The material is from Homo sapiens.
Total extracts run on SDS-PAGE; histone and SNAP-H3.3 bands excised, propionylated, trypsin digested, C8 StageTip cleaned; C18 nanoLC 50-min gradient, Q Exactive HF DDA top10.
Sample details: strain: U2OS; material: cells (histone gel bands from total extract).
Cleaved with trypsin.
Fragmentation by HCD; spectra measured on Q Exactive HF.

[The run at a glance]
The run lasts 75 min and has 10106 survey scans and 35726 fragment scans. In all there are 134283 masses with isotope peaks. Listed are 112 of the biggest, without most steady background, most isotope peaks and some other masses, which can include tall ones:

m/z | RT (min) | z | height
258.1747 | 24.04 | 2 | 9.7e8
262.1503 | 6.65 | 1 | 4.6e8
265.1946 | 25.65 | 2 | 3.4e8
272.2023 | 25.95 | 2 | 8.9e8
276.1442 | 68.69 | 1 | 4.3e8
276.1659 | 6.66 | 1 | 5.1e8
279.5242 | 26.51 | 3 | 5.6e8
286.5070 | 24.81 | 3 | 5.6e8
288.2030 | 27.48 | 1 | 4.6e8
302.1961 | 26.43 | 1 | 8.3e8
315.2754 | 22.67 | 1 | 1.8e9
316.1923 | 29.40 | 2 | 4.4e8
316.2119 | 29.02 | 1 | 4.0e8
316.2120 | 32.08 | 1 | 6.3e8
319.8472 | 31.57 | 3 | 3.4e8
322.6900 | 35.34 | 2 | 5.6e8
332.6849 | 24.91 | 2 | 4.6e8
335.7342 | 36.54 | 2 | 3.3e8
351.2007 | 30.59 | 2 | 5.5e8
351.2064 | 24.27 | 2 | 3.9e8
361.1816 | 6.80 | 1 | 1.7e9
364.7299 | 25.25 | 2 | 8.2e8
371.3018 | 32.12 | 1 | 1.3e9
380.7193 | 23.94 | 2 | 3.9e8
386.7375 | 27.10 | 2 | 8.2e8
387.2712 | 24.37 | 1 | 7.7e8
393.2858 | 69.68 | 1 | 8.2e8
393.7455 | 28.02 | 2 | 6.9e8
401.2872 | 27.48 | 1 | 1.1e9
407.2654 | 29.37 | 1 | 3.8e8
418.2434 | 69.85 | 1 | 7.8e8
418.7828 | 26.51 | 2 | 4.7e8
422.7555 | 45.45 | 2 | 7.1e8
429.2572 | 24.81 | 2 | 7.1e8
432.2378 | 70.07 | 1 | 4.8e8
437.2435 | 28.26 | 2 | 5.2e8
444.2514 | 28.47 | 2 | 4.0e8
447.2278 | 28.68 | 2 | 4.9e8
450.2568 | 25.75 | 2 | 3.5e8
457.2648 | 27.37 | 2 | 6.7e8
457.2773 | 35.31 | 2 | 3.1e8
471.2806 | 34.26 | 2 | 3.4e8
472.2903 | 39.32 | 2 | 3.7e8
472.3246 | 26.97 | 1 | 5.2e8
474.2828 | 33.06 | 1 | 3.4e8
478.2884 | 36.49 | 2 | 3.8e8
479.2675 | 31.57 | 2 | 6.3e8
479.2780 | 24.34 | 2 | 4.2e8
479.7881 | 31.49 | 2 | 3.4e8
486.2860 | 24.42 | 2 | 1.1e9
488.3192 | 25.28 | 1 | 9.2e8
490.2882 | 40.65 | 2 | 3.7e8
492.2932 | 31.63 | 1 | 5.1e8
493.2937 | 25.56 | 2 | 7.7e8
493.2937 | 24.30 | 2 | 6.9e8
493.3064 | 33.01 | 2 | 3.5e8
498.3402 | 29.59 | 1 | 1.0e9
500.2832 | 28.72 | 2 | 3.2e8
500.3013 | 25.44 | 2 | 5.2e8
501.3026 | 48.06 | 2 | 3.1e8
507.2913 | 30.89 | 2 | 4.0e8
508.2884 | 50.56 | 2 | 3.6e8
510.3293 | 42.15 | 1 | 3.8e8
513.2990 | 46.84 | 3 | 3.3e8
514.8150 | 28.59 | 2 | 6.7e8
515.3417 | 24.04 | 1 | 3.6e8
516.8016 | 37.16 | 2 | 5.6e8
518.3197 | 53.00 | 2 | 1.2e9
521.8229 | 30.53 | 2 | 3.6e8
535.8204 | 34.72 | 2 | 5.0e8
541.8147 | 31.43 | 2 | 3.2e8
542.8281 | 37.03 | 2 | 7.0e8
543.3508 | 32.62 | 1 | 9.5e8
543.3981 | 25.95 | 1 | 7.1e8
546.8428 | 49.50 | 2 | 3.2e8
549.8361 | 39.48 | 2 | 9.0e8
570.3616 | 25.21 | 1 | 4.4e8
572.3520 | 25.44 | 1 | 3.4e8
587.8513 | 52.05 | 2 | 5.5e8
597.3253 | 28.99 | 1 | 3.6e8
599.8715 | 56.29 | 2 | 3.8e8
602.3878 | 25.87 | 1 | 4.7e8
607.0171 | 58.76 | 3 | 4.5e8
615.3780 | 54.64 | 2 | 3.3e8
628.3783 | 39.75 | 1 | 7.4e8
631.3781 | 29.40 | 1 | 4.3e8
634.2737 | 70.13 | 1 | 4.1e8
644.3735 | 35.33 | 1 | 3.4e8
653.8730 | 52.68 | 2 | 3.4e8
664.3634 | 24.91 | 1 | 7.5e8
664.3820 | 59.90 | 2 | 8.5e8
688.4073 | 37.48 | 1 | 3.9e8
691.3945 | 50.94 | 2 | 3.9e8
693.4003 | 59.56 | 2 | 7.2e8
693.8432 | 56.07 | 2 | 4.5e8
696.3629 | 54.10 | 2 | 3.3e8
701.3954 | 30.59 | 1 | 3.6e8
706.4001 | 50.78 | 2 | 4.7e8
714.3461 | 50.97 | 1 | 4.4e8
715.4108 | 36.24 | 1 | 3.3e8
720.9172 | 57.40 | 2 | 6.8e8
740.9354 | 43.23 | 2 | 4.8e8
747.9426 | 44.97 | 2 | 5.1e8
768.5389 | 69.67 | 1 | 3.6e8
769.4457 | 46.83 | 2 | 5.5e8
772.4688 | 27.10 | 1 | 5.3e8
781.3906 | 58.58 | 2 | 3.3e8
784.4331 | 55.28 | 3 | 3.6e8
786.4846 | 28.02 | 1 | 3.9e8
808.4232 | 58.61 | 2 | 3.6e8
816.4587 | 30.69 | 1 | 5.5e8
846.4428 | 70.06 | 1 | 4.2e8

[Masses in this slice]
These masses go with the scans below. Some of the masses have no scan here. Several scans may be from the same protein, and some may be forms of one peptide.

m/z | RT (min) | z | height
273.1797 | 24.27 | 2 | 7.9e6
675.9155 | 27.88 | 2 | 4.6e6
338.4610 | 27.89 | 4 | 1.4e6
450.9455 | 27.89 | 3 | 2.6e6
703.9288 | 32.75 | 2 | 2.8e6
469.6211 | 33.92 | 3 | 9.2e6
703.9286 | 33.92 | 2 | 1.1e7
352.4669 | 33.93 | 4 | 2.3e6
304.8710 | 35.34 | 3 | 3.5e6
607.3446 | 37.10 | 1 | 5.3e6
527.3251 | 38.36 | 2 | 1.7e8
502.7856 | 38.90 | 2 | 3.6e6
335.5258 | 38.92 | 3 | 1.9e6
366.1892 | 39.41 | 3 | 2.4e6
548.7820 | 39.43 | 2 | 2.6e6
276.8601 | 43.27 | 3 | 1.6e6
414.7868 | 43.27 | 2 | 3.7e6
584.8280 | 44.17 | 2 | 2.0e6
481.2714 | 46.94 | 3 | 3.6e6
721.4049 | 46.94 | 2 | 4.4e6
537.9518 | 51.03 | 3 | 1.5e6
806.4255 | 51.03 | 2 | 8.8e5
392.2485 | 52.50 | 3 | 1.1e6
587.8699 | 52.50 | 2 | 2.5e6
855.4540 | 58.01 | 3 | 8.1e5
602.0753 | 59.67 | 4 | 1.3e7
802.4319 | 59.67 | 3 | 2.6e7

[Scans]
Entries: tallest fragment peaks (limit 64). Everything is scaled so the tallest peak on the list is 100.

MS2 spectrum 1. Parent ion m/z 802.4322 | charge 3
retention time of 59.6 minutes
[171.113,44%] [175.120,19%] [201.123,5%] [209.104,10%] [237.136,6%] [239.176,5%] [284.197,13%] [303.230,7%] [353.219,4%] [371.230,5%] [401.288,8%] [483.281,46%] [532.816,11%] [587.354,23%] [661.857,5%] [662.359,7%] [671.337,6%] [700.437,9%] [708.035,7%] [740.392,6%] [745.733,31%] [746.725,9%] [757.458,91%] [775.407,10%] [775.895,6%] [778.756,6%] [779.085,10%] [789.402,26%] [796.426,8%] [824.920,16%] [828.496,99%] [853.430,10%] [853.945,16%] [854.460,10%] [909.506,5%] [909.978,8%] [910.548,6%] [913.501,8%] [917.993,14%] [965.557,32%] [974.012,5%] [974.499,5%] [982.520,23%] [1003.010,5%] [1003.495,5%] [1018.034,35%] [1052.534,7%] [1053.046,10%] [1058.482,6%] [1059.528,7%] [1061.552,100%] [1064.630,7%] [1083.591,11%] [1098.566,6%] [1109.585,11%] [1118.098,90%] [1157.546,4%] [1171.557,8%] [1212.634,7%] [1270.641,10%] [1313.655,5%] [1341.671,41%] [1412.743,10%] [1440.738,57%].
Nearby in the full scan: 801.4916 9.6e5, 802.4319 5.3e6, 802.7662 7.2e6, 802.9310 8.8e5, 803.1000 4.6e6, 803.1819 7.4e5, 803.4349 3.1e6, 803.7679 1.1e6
Matched peaks: 175.120 [y1 +R], 401.288 [y3 +LL], 587.354 [y5 +GE], 700.437 [y6 +L], 757.458 [y7 +G], 828.496 [y8 +A], 965.557 [y9 +H], 483.281 [y9++], 1064.630 [y10 +V], 532.816 [y10++], 661.857 [y12++ +EE], 917.993 [y16++], 982.520 [y17++ +E], 1018.034 [y18++ +A], 1061.552 [y19++ +S], 708.035 [y19+++], 1118.098 [y20++ +L], 745.733 [y20+++], 778.756 [y21+++ +V], 171.113 [b2 +AV], 284.197 [b3 +L], 371.230 [b4 +S], 1083.591 [b10], 1212.634 [b11 +E], 1341.671 [b12 +E], 671.337 [b12++], 1440.738 [b13 +V], 789.402 [b14++ +H], 824.920 [b15++ +A], 853.430 [b16++ +G], 909.978 [b17++ +L], 1003.010 [b19++ +GE], 974.012 [y17-NH3++], 1053.046 [y19-NH3++], 1109.585 [y20-NH3++], 353.219 [b4-H2O], 1412.743 [a13], 796.426 [prec-H2O+++], 201.123 [internal LS], 209.104 [internal HA], 237.136 [internal VH], 662.359 [y12++ M+1], 779.085 [y21+++ M+1]
Top hit: AVLSAEQLRDEEVHAGLGELLR
Match confidence: 0.99

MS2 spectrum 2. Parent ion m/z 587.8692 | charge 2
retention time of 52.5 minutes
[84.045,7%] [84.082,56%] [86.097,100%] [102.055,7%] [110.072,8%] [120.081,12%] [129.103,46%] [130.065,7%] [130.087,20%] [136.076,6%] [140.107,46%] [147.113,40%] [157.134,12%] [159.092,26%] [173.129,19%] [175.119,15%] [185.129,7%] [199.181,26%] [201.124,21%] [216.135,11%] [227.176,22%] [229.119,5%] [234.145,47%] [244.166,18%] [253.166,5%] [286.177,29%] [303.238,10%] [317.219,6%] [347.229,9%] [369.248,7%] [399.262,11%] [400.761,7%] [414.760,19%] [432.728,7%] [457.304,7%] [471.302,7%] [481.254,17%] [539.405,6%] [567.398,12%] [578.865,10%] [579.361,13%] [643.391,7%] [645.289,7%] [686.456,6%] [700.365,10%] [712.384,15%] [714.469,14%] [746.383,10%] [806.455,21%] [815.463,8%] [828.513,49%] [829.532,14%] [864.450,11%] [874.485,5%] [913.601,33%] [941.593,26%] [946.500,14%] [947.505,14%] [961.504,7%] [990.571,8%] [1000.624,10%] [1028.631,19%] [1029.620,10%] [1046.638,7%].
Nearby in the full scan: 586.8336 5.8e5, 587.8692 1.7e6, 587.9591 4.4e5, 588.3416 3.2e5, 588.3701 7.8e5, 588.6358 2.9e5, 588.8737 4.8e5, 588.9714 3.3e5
Matched peaks: 147.113 [y1 +K], 234.145 [y2 +S], 347.229 [y3 +L], 567.398 [b4], 714.469 [b5 +F], 828.513 [b6 +N], 414.760 [b6++], 941.593 [b7 +L], 471.302 [b7++], 1028.631 [b8 +S], 129.103 [y1-H2O], 130.087 [y1-NH3], 216.135 [y2-H2O], 253.166 [b2-NH3], 539.405 [a4], 913.601 [a7], 578.865 [prec-H2O++], 579.361 [prec-NH3++], 84.082 [immonium K-NH3], 86.097 [immonium L/I], 120.081 [immonium F]
Top hit: IRK[Propionyl]LFNLSK
Match confidence: 0.90

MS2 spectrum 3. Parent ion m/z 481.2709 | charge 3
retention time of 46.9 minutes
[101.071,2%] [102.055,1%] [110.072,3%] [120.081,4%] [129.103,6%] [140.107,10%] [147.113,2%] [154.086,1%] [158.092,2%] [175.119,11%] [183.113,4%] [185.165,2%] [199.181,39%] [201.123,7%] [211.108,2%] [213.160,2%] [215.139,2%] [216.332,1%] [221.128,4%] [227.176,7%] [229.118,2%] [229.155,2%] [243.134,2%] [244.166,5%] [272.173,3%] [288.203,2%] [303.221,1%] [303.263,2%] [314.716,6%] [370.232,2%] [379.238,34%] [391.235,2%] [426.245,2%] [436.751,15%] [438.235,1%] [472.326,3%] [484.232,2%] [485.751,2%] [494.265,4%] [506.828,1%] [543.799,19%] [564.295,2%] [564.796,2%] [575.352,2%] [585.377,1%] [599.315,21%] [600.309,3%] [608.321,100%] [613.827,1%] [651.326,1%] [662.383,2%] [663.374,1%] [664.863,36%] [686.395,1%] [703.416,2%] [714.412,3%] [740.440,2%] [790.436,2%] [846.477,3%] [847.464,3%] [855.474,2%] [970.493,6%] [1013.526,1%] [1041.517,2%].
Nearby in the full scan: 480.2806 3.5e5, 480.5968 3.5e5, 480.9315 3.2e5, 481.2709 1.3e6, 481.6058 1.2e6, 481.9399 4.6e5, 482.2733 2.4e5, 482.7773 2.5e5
Matched peaks: 175.119 [y1 +R], 288.203 [y2 +L], 472.326 [y3 +K[Propionyl]], 314.716 [y4++ +R], 379.238 [y5++ +E], 436.751 [y6++ +D], 494.265 [y7++ +D], 543.799 [y8++ +V], 608.321 [y9++ +E], 664.863 [y10++ +I], 227.176 [b2 +LI], 970.493 [b8], 485.751 [b8++], 158.092 [y1-NH3], 740.440 [y5-NH3], 370.232 [y5-H2O++], 855.474 [y6-NH3], 599.315 [y9-H2O++], 199.181 [a2], 201.123 [internal EV-CO], 211.108 [internal EV-H2O], 215.139 [internal IE-CO], 229.118 [internal EV], 243.134 [internal IE], 102.055 [immonium E]
Top hit: LIEVDDERK[Propionyl]LR
Match confidence: 0.85
Next best: something else - 0.15

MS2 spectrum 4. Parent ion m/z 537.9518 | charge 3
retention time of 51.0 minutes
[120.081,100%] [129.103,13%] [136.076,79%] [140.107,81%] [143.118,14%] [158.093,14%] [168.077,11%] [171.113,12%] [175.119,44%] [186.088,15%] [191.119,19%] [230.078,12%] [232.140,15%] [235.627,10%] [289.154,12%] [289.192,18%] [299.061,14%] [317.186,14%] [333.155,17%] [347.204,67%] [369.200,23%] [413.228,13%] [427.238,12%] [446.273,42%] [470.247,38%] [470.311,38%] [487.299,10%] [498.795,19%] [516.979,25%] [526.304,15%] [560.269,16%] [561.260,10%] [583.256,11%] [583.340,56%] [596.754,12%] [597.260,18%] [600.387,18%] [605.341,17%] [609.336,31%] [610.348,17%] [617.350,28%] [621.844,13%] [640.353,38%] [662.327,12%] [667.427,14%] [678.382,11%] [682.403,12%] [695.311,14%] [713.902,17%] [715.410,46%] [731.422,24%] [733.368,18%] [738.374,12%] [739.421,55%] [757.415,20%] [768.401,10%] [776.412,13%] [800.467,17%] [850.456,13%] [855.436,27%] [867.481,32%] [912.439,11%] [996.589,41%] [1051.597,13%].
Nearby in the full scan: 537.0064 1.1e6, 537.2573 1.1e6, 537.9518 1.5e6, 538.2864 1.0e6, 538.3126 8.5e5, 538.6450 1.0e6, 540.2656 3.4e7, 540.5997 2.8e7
Matched peaks: 175.119 [y1 +R], 232.140 [y2 +G], 369.200 [y3 +H], 470.247 [y4 +T], 235.627 [y4++], 583.340 [y5 +L], 682.403 [y6 +V], 739.421 [y7 +G], 867.481 [y8 +Q], 1051.597 [y9 +K[Propionyl]], 526.304 [y9++], 640.353 [y11++ +PM], 427.238 [y11+++], 186.088 [b2 +QG], 333.155 [b3 +F], 850.456 [y8-NH3], 168.077 [b2-H2O], 912.439 [b8-H2O], 158.093 [a2], 120.081 [immonium F]
Top hit: QGFPMK[Propionyl]QGVLTHGR
Match confidence: 0.90

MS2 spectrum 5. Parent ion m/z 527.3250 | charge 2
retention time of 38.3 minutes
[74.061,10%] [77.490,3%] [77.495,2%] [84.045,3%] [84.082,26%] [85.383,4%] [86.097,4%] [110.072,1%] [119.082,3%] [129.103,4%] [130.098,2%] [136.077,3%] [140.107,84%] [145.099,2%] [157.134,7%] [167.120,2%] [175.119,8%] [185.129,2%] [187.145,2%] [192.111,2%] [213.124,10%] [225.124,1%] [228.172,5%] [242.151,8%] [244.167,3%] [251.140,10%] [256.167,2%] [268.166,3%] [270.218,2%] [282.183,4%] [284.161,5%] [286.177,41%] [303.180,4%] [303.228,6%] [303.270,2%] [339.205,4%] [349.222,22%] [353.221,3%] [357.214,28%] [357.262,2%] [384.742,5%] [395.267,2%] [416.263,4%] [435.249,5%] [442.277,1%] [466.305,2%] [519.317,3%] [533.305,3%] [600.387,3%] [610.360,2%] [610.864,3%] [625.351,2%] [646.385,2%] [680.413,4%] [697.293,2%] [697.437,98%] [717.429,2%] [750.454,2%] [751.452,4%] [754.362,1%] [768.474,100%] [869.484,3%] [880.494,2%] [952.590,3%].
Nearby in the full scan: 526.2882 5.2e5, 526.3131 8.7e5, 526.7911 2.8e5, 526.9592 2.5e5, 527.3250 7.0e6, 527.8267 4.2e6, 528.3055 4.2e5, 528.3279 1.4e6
Matched peaks: 175.119 [y1 +R], 303.180 [y2 +Q], 416.263 [y3 +I], 600.387 [y4 +K[Propionyl]], 697.437 [y5 +P], 349.222 [y5++], 768.474 [y6 +A], 384.742 [y6++], 952.590 [y7 +K[Propionyl]], 286.177 [b2 +TK[Propionyl]], 357.214 [b3 +A], 680.413 [y5-NH3], 751.452 [y6-NH3], 268.166 [b2-H2O], 339.205 [b3-H2O], 74.061 [a1], 228.172 [internal K[Propionyl]A-CO], 242.151 [internal IQ], 256.167 [internal K[Propionyl]A], 282.183 [internal PK[Propionyl]], 353.221 [internal K[Propionyl]AP], 395.267 [internal PK[Propionyl]I], 466.305 [internal APK[Propionyl]I], 84.045 [immonium Q-NH3], 86.097 [immonium L/I]
Top hit: TK[Propionyl]APK[Propionyl]IQR
Match confidence: 0.90

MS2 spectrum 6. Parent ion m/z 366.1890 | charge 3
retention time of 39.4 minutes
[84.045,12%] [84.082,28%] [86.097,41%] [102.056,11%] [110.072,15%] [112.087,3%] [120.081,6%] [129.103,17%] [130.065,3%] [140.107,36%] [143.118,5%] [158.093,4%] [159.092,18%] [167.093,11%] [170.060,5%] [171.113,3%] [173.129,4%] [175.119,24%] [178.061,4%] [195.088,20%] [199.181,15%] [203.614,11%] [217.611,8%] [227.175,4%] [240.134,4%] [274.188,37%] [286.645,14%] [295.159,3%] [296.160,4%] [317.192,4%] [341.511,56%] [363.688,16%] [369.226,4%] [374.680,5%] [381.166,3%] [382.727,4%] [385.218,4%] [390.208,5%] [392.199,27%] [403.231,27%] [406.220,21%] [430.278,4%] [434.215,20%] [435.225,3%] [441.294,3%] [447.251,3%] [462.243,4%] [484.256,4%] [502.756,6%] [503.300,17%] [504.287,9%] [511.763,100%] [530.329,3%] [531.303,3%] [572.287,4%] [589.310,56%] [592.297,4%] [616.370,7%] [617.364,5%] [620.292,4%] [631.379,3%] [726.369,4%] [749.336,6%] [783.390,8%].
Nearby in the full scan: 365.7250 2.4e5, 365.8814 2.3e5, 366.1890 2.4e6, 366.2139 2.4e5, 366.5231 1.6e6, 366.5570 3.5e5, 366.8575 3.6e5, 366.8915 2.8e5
Matched peaks: 175.119 [y1 +R], 274.188 [y2 +V], 403.231 [y3 +E], 589.310 [y4 +W], 295.159 [y4++], 726.369 [y5 +H], 363.688 [y5++], 783.390 [y6 +G], 392.199 [y6++], 484.256 [y7++ +K[Propionyl]], 158.093 [y1-NH3], 385.218 [y3-H2O], 572.287 [y4-NH3], 286.645 [y4-NH3++], 296.160 [b2-H2O], 102.056 [a1], 381.166 [internal GHW], 84.045 [immonium E-H2O], 110.072 [immonium H], 112.087 [immonium R-NH3], 159.092 [immonium W]
Top hit: EK[Propionyl]GHWEVR
Match confidence: 0.90

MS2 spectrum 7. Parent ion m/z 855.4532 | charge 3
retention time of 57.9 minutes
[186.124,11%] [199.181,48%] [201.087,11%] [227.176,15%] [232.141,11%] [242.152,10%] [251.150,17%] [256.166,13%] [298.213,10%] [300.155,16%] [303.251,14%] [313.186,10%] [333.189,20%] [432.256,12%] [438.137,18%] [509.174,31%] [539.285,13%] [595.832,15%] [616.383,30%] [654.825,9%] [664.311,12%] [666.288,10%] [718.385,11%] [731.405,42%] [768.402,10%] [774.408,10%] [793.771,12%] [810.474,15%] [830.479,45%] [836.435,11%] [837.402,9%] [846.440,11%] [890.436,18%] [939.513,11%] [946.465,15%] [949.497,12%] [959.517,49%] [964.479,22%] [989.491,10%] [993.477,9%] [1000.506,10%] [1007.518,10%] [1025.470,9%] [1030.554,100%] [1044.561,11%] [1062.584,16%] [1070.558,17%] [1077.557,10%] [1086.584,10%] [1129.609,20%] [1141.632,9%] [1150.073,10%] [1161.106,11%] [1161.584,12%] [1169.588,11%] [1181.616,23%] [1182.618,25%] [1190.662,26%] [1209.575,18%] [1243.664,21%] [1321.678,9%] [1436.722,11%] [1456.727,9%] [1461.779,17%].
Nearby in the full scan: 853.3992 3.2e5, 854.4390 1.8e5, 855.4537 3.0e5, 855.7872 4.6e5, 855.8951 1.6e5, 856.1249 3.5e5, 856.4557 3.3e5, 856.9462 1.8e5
Matched peaks: 232.141 [y2 +GR], 333.189 [y3 +T], 432.256 [y4 +V], 616.383 [y5 +K[Propionyl]], 731.405 [y6 +D], 830.479 [y7 +V], 959.517 [y8 +E], 1030.554 [y9 +A], 1129.609 [y10 +V], 1243.664 [y11 +N], 1169.588 [y21++], 227.176 [b2 +II], 949.497 [b9], 1062.584 [b10 +I], 1190.662 [b11 +Q], 595.832 [b11++], 1321.678 [b12 +M], 718.385 [b13++ +N], 774.408 [b7-NH3], 199.181 [a2], 201.087 [internal AE], 242.152 [internal IQ], 256.166 [internal AK[Propionyl]], 300.155 [internal K[Propionyl]D], 313.186 [internal GAK[Propionyl]]
Top hit: IIGAK[Propionyl]DHASIQMNVAEVDK[Propionyl]VTGR
Match confidence: 0.85
Next best: something else - 0.15

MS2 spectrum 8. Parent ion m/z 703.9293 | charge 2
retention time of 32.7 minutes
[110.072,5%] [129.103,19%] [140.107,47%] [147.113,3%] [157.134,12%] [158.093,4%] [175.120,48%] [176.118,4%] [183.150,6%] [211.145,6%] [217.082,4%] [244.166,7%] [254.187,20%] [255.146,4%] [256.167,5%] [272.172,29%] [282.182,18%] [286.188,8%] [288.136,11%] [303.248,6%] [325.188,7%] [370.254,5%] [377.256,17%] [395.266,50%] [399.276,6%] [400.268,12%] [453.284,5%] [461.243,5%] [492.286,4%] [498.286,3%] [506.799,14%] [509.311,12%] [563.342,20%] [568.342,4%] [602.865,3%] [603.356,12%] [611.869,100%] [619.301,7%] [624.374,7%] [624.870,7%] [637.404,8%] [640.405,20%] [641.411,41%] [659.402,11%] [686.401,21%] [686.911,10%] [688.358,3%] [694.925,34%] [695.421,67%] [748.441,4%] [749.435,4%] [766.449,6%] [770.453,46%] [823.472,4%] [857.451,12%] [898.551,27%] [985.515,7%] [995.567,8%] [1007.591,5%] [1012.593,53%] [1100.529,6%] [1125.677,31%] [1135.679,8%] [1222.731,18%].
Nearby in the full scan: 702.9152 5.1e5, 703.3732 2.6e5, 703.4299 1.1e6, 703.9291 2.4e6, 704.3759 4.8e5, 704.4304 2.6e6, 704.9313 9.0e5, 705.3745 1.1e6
Matched peaks: 175.120 [y1 +R], 272.172 [y2 +P], 400.268 [y3 +K], 641.411 [y5 +GK[Propionyl]], 770.453 [y6 +E], 898.551 [y7 +K], 1012.593 [y8 +N], 506.799 [y8++], 1125.677 [y9 +L], 563.342 [y9++], 1222.731 [y10 +P], 611.869 [y10++], 282.182 [b2 +[Propionyl]-KP], 395.266 [b3 +L], 509.311 [b4 +N], 637.404 [b5 +K], 766.449 [b6 +E], 823.472 [b7 +G], 1007.591 [b8 +K[Propionyl]], 1135.679 [b9 +K], 568.342 [b9++], 158.093 [y1-NH3], 255.146 [y2-NH3], 995.567 [y8-NH3], 498.286 [y8-NH3++], 602.865 [y10-H2O++], 603.356 [y10-NH3++], 377.256 [b3-H2O], 492.286 [b4-NH3], 748.441 [b6-H2O], 157.134 [a1], 254.187 [a2], 694.925 [prec-H2O++], 695.421 [prec-NH3++], 183.150 [internal PL-CO], 211.145 [internal PL], 325.188 [internal PLN], 453.284 [internal PLNK]
Top hit: [Propionyl]-KPLNKEGK[Propionyl]KPR
Match confidence: 0.50
Next best: K[Propionyl]PLNKEGK[Propionyl]KPR - 0.40
The doubt is over which residue is modified.

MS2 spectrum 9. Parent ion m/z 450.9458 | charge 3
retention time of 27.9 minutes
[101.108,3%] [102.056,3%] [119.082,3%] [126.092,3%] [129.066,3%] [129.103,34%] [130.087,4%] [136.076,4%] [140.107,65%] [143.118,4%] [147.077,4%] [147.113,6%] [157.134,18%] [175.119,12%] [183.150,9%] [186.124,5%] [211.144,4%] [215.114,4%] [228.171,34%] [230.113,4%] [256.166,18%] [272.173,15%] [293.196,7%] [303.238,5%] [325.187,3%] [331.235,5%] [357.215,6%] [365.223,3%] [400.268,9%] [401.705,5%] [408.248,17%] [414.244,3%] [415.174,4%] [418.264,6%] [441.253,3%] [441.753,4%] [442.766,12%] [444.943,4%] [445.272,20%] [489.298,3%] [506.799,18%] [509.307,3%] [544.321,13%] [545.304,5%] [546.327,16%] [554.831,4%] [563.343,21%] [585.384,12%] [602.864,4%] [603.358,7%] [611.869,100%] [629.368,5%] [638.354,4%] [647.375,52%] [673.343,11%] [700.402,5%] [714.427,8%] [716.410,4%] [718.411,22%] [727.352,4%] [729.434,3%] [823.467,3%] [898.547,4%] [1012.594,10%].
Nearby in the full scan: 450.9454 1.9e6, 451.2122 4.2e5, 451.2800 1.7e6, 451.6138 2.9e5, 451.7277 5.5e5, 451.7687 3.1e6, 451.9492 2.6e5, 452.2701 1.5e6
Matched peaks: 175.119 [y1 +R], 272.173 [y2 +P], 400.268 [y3 +K], 585.384 [y5 +GK], 293.196 [y5++], 714.427 [y6 +E], 898.547 [y7 +K[Propionyl]], 1012.594 [y8 +N], 506.799 [y8++], 563.343 [y9++ +L], 611.869 [y10++ +P], 408.248 [y10+++], 823.467 [b7], 554.831 [y9-NH3++], 602.864 [y10-H2O++], 603.358 [y10-NH3++], 101.108 [a1], 444.943 [prec-H2O+++], 445.272 [prec-NH3+++], 325.187 [internal PLN], 509.307 [internal PLNK[Propionyl]], 638.354 [internal PLNK[Propionyl]E], 102.056 [immonium E]
Top hit: KPLNK[Propionyl]EGKKPR
Match confidence: 0.90

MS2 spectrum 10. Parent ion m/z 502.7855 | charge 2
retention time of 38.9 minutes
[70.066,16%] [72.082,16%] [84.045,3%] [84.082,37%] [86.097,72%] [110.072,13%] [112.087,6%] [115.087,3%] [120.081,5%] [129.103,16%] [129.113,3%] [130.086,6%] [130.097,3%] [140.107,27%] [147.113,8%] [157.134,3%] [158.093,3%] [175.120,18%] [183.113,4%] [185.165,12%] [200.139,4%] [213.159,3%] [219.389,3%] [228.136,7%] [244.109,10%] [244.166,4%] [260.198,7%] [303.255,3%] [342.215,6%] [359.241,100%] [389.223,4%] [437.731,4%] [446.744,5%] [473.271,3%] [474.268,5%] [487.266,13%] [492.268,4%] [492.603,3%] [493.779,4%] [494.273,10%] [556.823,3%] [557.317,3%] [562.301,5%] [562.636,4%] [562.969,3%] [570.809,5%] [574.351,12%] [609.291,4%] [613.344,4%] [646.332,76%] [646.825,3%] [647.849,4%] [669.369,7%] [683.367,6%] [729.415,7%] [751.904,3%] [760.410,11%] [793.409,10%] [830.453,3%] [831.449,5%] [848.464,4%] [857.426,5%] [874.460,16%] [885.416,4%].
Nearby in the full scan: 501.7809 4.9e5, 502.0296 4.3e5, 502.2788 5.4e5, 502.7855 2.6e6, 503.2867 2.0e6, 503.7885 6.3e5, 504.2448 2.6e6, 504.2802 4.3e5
Matched peaks: 175.120 [y1 +R], 359.241 [y2 +K[Propionyl]], 474.268 [y3 +D], 389.223 [y5++ +FR], 228.136 [b2 +IN], 646.332 [b5 +FRD], 830.453 [b6 +K[Propionyl]], 158.093 [y1-NH3], 342.215 [y2-NH3], 613.344 [y4-NH3], 760.410 [y5-NH3], 874.460 [y6-NH3], 437.731 [y6-NH3++], 200.139 [a2], 493.779 [prec-H2O++], 494.273 [prec-NH3++], 86.097 [immonium L/I], 112.087 [immonium R-NH3], 120.081 [immonium F], 129.113 [immonium R]
Top hit: INFRDK[Propionyl]R
Match confidence: 0.90

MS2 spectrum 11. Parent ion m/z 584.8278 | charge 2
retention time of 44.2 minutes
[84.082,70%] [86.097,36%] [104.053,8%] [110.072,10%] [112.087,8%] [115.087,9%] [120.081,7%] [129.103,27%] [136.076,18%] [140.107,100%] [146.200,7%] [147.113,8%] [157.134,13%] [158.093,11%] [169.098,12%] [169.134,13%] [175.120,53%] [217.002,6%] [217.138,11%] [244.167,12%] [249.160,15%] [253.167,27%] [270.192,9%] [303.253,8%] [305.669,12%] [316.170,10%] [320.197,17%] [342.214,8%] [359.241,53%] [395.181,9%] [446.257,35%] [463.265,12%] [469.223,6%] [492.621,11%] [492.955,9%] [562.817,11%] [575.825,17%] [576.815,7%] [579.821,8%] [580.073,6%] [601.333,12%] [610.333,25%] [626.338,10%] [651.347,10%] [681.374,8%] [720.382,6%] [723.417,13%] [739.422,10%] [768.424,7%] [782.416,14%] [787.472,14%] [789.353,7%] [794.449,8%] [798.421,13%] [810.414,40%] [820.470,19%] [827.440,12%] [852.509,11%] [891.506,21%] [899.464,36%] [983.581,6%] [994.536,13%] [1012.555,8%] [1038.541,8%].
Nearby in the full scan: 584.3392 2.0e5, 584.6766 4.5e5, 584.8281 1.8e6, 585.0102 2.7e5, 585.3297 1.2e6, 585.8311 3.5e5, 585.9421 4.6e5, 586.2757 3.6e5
Matched peaks: 175.120 [y1 +R], 359.241 [y2 +K[Propionyl]], 651.347 [y4 +YE], 798.421 [y5 +F], 899.464 [y6 +T], 270.192 [b2 +LR], 681.374 [b5 +TFY], 810.414 [b6 +E], 994.536 [b7 +K[Propionyl]], 158.093 [y1-NH3], 342.214 [y2-NH3], 1038.541 [y7-NH3], 253.167 [b2-NH3], 782.416 [a6], 575.825 [prec-H2O++], 86.097 [immonium L/I], 112.087 [immonium R-NH3], 120.081 [immonium F], 136.076 [immonium Y]
Top hit: LRTFYEK[Propionyl]R
Match confidence: 0.90

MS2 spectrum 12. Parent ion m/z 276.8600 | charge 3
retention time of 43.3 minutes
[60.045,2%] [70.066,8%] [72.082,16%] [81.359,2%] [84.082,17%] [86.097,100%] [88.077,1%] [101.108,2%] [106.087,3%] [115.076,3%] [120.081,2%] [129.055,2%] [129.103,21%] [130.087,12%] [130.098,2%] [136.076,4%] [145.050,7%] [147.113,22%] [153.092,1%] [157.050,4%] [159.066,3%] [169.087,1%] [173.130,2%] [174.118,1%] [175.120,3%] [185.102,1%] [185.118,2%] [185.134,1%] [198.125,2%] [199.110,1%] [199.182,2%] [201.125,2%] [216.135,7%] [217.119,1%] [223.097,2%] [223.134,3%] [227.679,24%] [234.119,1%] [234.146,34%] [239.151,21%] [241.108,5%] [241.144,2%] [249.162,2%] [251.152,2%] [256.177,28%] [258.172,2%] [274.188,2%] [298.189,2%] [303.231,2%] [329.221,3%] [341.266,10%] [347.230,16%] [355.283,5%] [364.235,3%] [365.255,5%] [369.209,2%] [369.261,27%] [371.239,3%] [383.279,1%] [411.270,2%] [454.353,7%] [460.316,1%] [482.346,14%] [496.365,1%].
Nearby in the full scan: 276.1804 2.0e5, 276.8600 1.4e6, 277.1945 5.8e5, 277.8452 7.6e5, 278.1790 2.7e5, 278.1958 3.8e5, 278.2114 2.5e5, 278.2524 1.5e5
Matched peaks: 147.113 [y1 +K], 234.146 [y2 +S], 347.230 [y3 +L], 174.118 [y3++], 460.316 [y4 +L], 365.255 [y6++ +RL], 256.177 [b2 +VR], 369.261 [b3 +L], 185.134 [b3++], 482.346 [b4 +L], 129.103 [y1-H2O], 130.087 [y1-NH3], 216.135 [y2-H2O], 217.119 [y2-NH3], 329.221 [y3-H2O], 239.151 [b2-NH3], 341.266 [a3], 454.353 [a4], 173.130 [internal LS-CO], 201.125 [internal LS], 383.279 [internal RLL], 496.365 [internal RLLL], 60.045 [immonium S], 72.082 [immonium V], 84.082 [immonium K-NH3], 86.097 [immonium L/I], 101.108 [immonium K]
Top hit: VRLLLSK
Match confidence: 0.98

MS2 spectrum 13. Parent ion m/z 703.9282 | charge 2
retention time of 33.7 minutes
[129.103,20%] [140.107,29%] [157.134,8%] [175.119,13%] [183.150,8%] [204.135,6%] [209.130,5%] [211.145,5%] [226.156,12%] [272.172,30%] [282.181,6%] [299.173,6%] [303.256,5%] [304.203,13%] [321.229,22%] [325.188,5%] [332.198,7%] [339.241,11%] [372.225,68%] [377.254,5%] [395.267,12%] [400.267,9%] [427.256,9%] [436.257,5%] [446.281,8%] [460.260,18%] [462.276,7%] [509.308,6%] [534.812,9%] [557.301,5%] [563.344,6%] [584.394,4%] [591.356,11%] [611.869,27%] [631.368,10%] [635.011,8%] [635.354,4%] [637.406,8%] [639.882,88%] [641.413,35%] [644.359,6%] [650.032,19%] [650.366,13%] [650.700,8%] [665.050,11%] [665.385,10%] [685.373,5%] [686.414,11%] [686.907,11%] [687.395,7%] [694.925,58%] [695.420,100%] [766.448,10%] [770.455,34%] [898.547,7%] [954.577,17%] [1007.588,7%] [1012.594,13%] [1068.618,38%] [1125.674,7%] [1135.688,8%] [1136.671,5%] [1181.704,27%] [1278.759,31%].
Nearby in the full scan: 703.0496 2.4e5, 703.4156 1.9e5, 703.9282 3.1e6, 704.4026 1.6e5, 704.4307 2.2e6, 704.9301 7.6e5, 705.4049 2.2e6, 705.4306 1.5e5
Compared with scan 9, the neutral mass is about 56.03 Da heavier. The peaks in common include that scan's y1, y2 and y3. Moved by the same mass, divided by the ion's charge: scan 9's y5 to 641.413, y6 to 770.455, y7 to 954.577, y8 to 1068.618, y8++ to 534.812.
Matched peaks: 175.119 [y1 +R], 272.172 [y2 +P], 400.267 [y3 +K], 584.394 [y4 +K[Propionyl]], 641.413 [y5 +G], 770.455 [y6 +E], 954.577 [y7 +K[Propionyl]], 1068.618 [y8 +N], 534.812 [y8++], 1181.704 [y9 +L], 591.356 [y9++], 1278.759 [y10 +P], 639.882 [y10++], 226.156 [b2 +KP], 339.241 [b3 +L], 637.406 [b5 +NK[Propionyl]], 766.448 [b6 +E], 1007.588 [b8 +GK[Propionyl]], 1135.688 [b9 +K], 631.368 [y10-NH3++], 209.130 [b2-NH3], 321.229 [b3-H2O], 436.257 [b4-NH3], 694.925 [prec-H2O++], 695.420 [prec-NH3++], 183.150 [internal PL-CO], 211.145 [internal PL], 299.173 [internal NK[Propionyl]], 325.188 [internal PLN], 509.308 [internal PLNK[Propionyl]]
Top hit: KPLNK[Propionyl]EGK[Propionyl]KPR
Match confidence: 0.90

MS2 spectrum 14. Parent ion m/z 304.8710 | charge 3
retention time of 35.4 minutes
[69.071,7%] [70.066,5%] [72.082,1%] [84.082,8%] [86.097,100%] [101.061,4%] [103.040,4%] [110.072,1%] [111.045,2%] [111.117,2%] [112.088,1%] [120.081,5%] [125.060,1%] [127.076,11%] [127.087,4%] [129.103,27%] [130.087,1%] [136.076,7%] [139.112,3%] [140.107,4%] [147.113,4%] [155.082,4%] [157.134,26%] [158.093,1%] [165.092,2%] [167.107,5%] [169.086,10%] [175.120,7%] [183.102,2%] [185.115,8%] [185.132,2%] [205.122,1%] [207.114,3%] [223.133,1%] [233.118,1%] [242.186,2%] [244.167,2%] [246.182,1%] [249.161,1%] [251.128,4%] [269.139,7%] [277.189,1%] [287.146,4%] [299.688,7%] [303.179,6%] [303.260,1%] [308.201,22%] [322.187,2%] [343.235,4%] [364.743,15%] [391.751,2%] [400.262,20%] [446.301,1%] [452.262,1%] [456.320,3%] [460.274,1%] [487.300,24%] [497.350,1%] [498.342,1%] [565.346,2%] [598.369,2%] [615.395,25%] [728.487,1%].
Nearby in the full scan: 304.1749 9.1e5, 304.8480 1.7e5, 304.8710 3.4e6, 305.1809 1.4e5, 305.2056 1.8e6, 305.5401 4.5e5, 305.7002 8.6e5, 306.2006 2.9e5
Matched peaks: 175.120 [y1 +R], 303.179 [y2 +Q], 487.300 [y3 +K[Propionyl]], 615.395 [y4 +K], 308.201 [y4++], 728.487 [y5 +L], 364.743 [y5++], 400.262 [y6++ +A], 158.093 [y1-NH3], 598.369 [y4-NH3], 299.688 [y4-NH3++], 391.751 [y6-NH3++], 157.134 [a2], 242.186 [internal LK], 84.082 [immonium K-NH3], 86.097 [immonium L/I], 112.088 [immonium R-NH3]
Top hit: IALKK[Propionyl]QR
Match confidence: 0.90

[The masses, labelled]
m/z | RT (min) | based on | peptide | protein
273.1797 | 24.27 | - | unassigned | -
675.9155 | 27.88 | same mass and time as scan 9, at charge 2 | KPLNK[Propionyl]EGKKPR | RPS6
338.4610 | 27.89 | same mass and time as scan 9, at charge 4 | KPLNK[Propionyl]EGKKPR | RPS6
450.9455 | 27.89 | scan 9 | KPLNK[Propionyl]EGKKPR | RPS6
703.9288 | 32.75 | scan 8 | [Propionyl]-KPLNKEGK[Propionyl]KPR (site uncertain) | RPS6
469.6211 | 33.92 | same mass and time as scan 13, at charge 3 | KPLNK[Propionyl]EGK[Propionyl]KPR | RPS6
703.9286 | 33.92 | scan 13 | KPLNK[Propionyl]EGK[Propionyl]KPR | RPS6
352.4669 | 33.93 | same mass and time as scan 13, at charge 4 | KPLNK[Propionyl]EGK[Propionyl]KPR | RPS6
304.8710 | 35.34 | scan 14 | IALKK[Propionyl]QR | RPS6
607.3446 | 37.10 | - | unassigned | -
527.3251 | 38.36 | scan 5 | TK[Propionyl]APK[Propionyl]IQR | RPS6
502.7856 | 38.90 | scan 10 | INFRDK[Propionyl]R | SERPINH1
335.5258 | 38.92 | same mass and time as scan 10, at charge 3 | INFRDK[Propionyl]R | SERPINH1
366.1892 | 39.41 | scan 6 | EK[Propionyl]GHWEVR | ISY1
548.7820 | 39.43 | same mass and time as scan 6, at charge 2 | EK[Propionyl]GHWEVR | ISY1
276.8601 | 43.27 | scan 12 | VRLLLSK | RPS6
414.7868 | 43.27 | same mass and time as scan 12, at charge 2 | VRLLLSK | RPS6
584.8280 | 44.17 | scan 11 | LRTFYEK[Propionyl]R | RPS6
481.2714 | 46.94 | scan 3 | LIEVDDERK[Propionyl]LR | RPS6
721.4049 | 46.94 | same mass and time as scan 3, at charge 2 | LIEVDDERK[Propionyl]LR | RPS6
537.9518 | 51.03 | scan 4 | QGFPMK[Propionyl]QGVLTHGR | RPS6
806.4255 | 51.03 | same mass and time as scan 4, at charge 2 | QGFPMK[Propionyl]QGVLTHGR | RPS6
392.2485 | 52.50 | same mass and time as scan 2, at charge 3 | IRK[Propionyl]LFNLSK | RPS6
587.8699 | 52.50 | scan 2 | IRK[Propionyl]LFNLSK | RPS6
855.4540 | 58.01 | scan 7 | IIGAK[Propionyl]DHASIQMNVAEVDK[Propionyl]VTGR | RPS21
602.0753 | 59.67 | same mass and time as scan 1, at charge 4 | AVLSAEQLRDEEVHAGLGELLR | SERPINH1
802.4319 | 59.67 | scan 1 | AVLSAEQLRDEEVHAGLGELLR | SERPINH1

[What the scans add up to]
- Scans 1 and 10: 2 peptides of Serpin H1 (SERPINH1, P50454). These scans cover residues 95-116 and 161-167 of its 418 residues.
- Scans 2, 3, 4, 5, 8, 9, 11, 12, 13 and 14: 8 peptides of Small ribosomal subunit protein eS6 (RPS6, P62753). These scans cover residues 15-31, 59-79, 141-149, 160-178 and 192-198 of its 249 residues.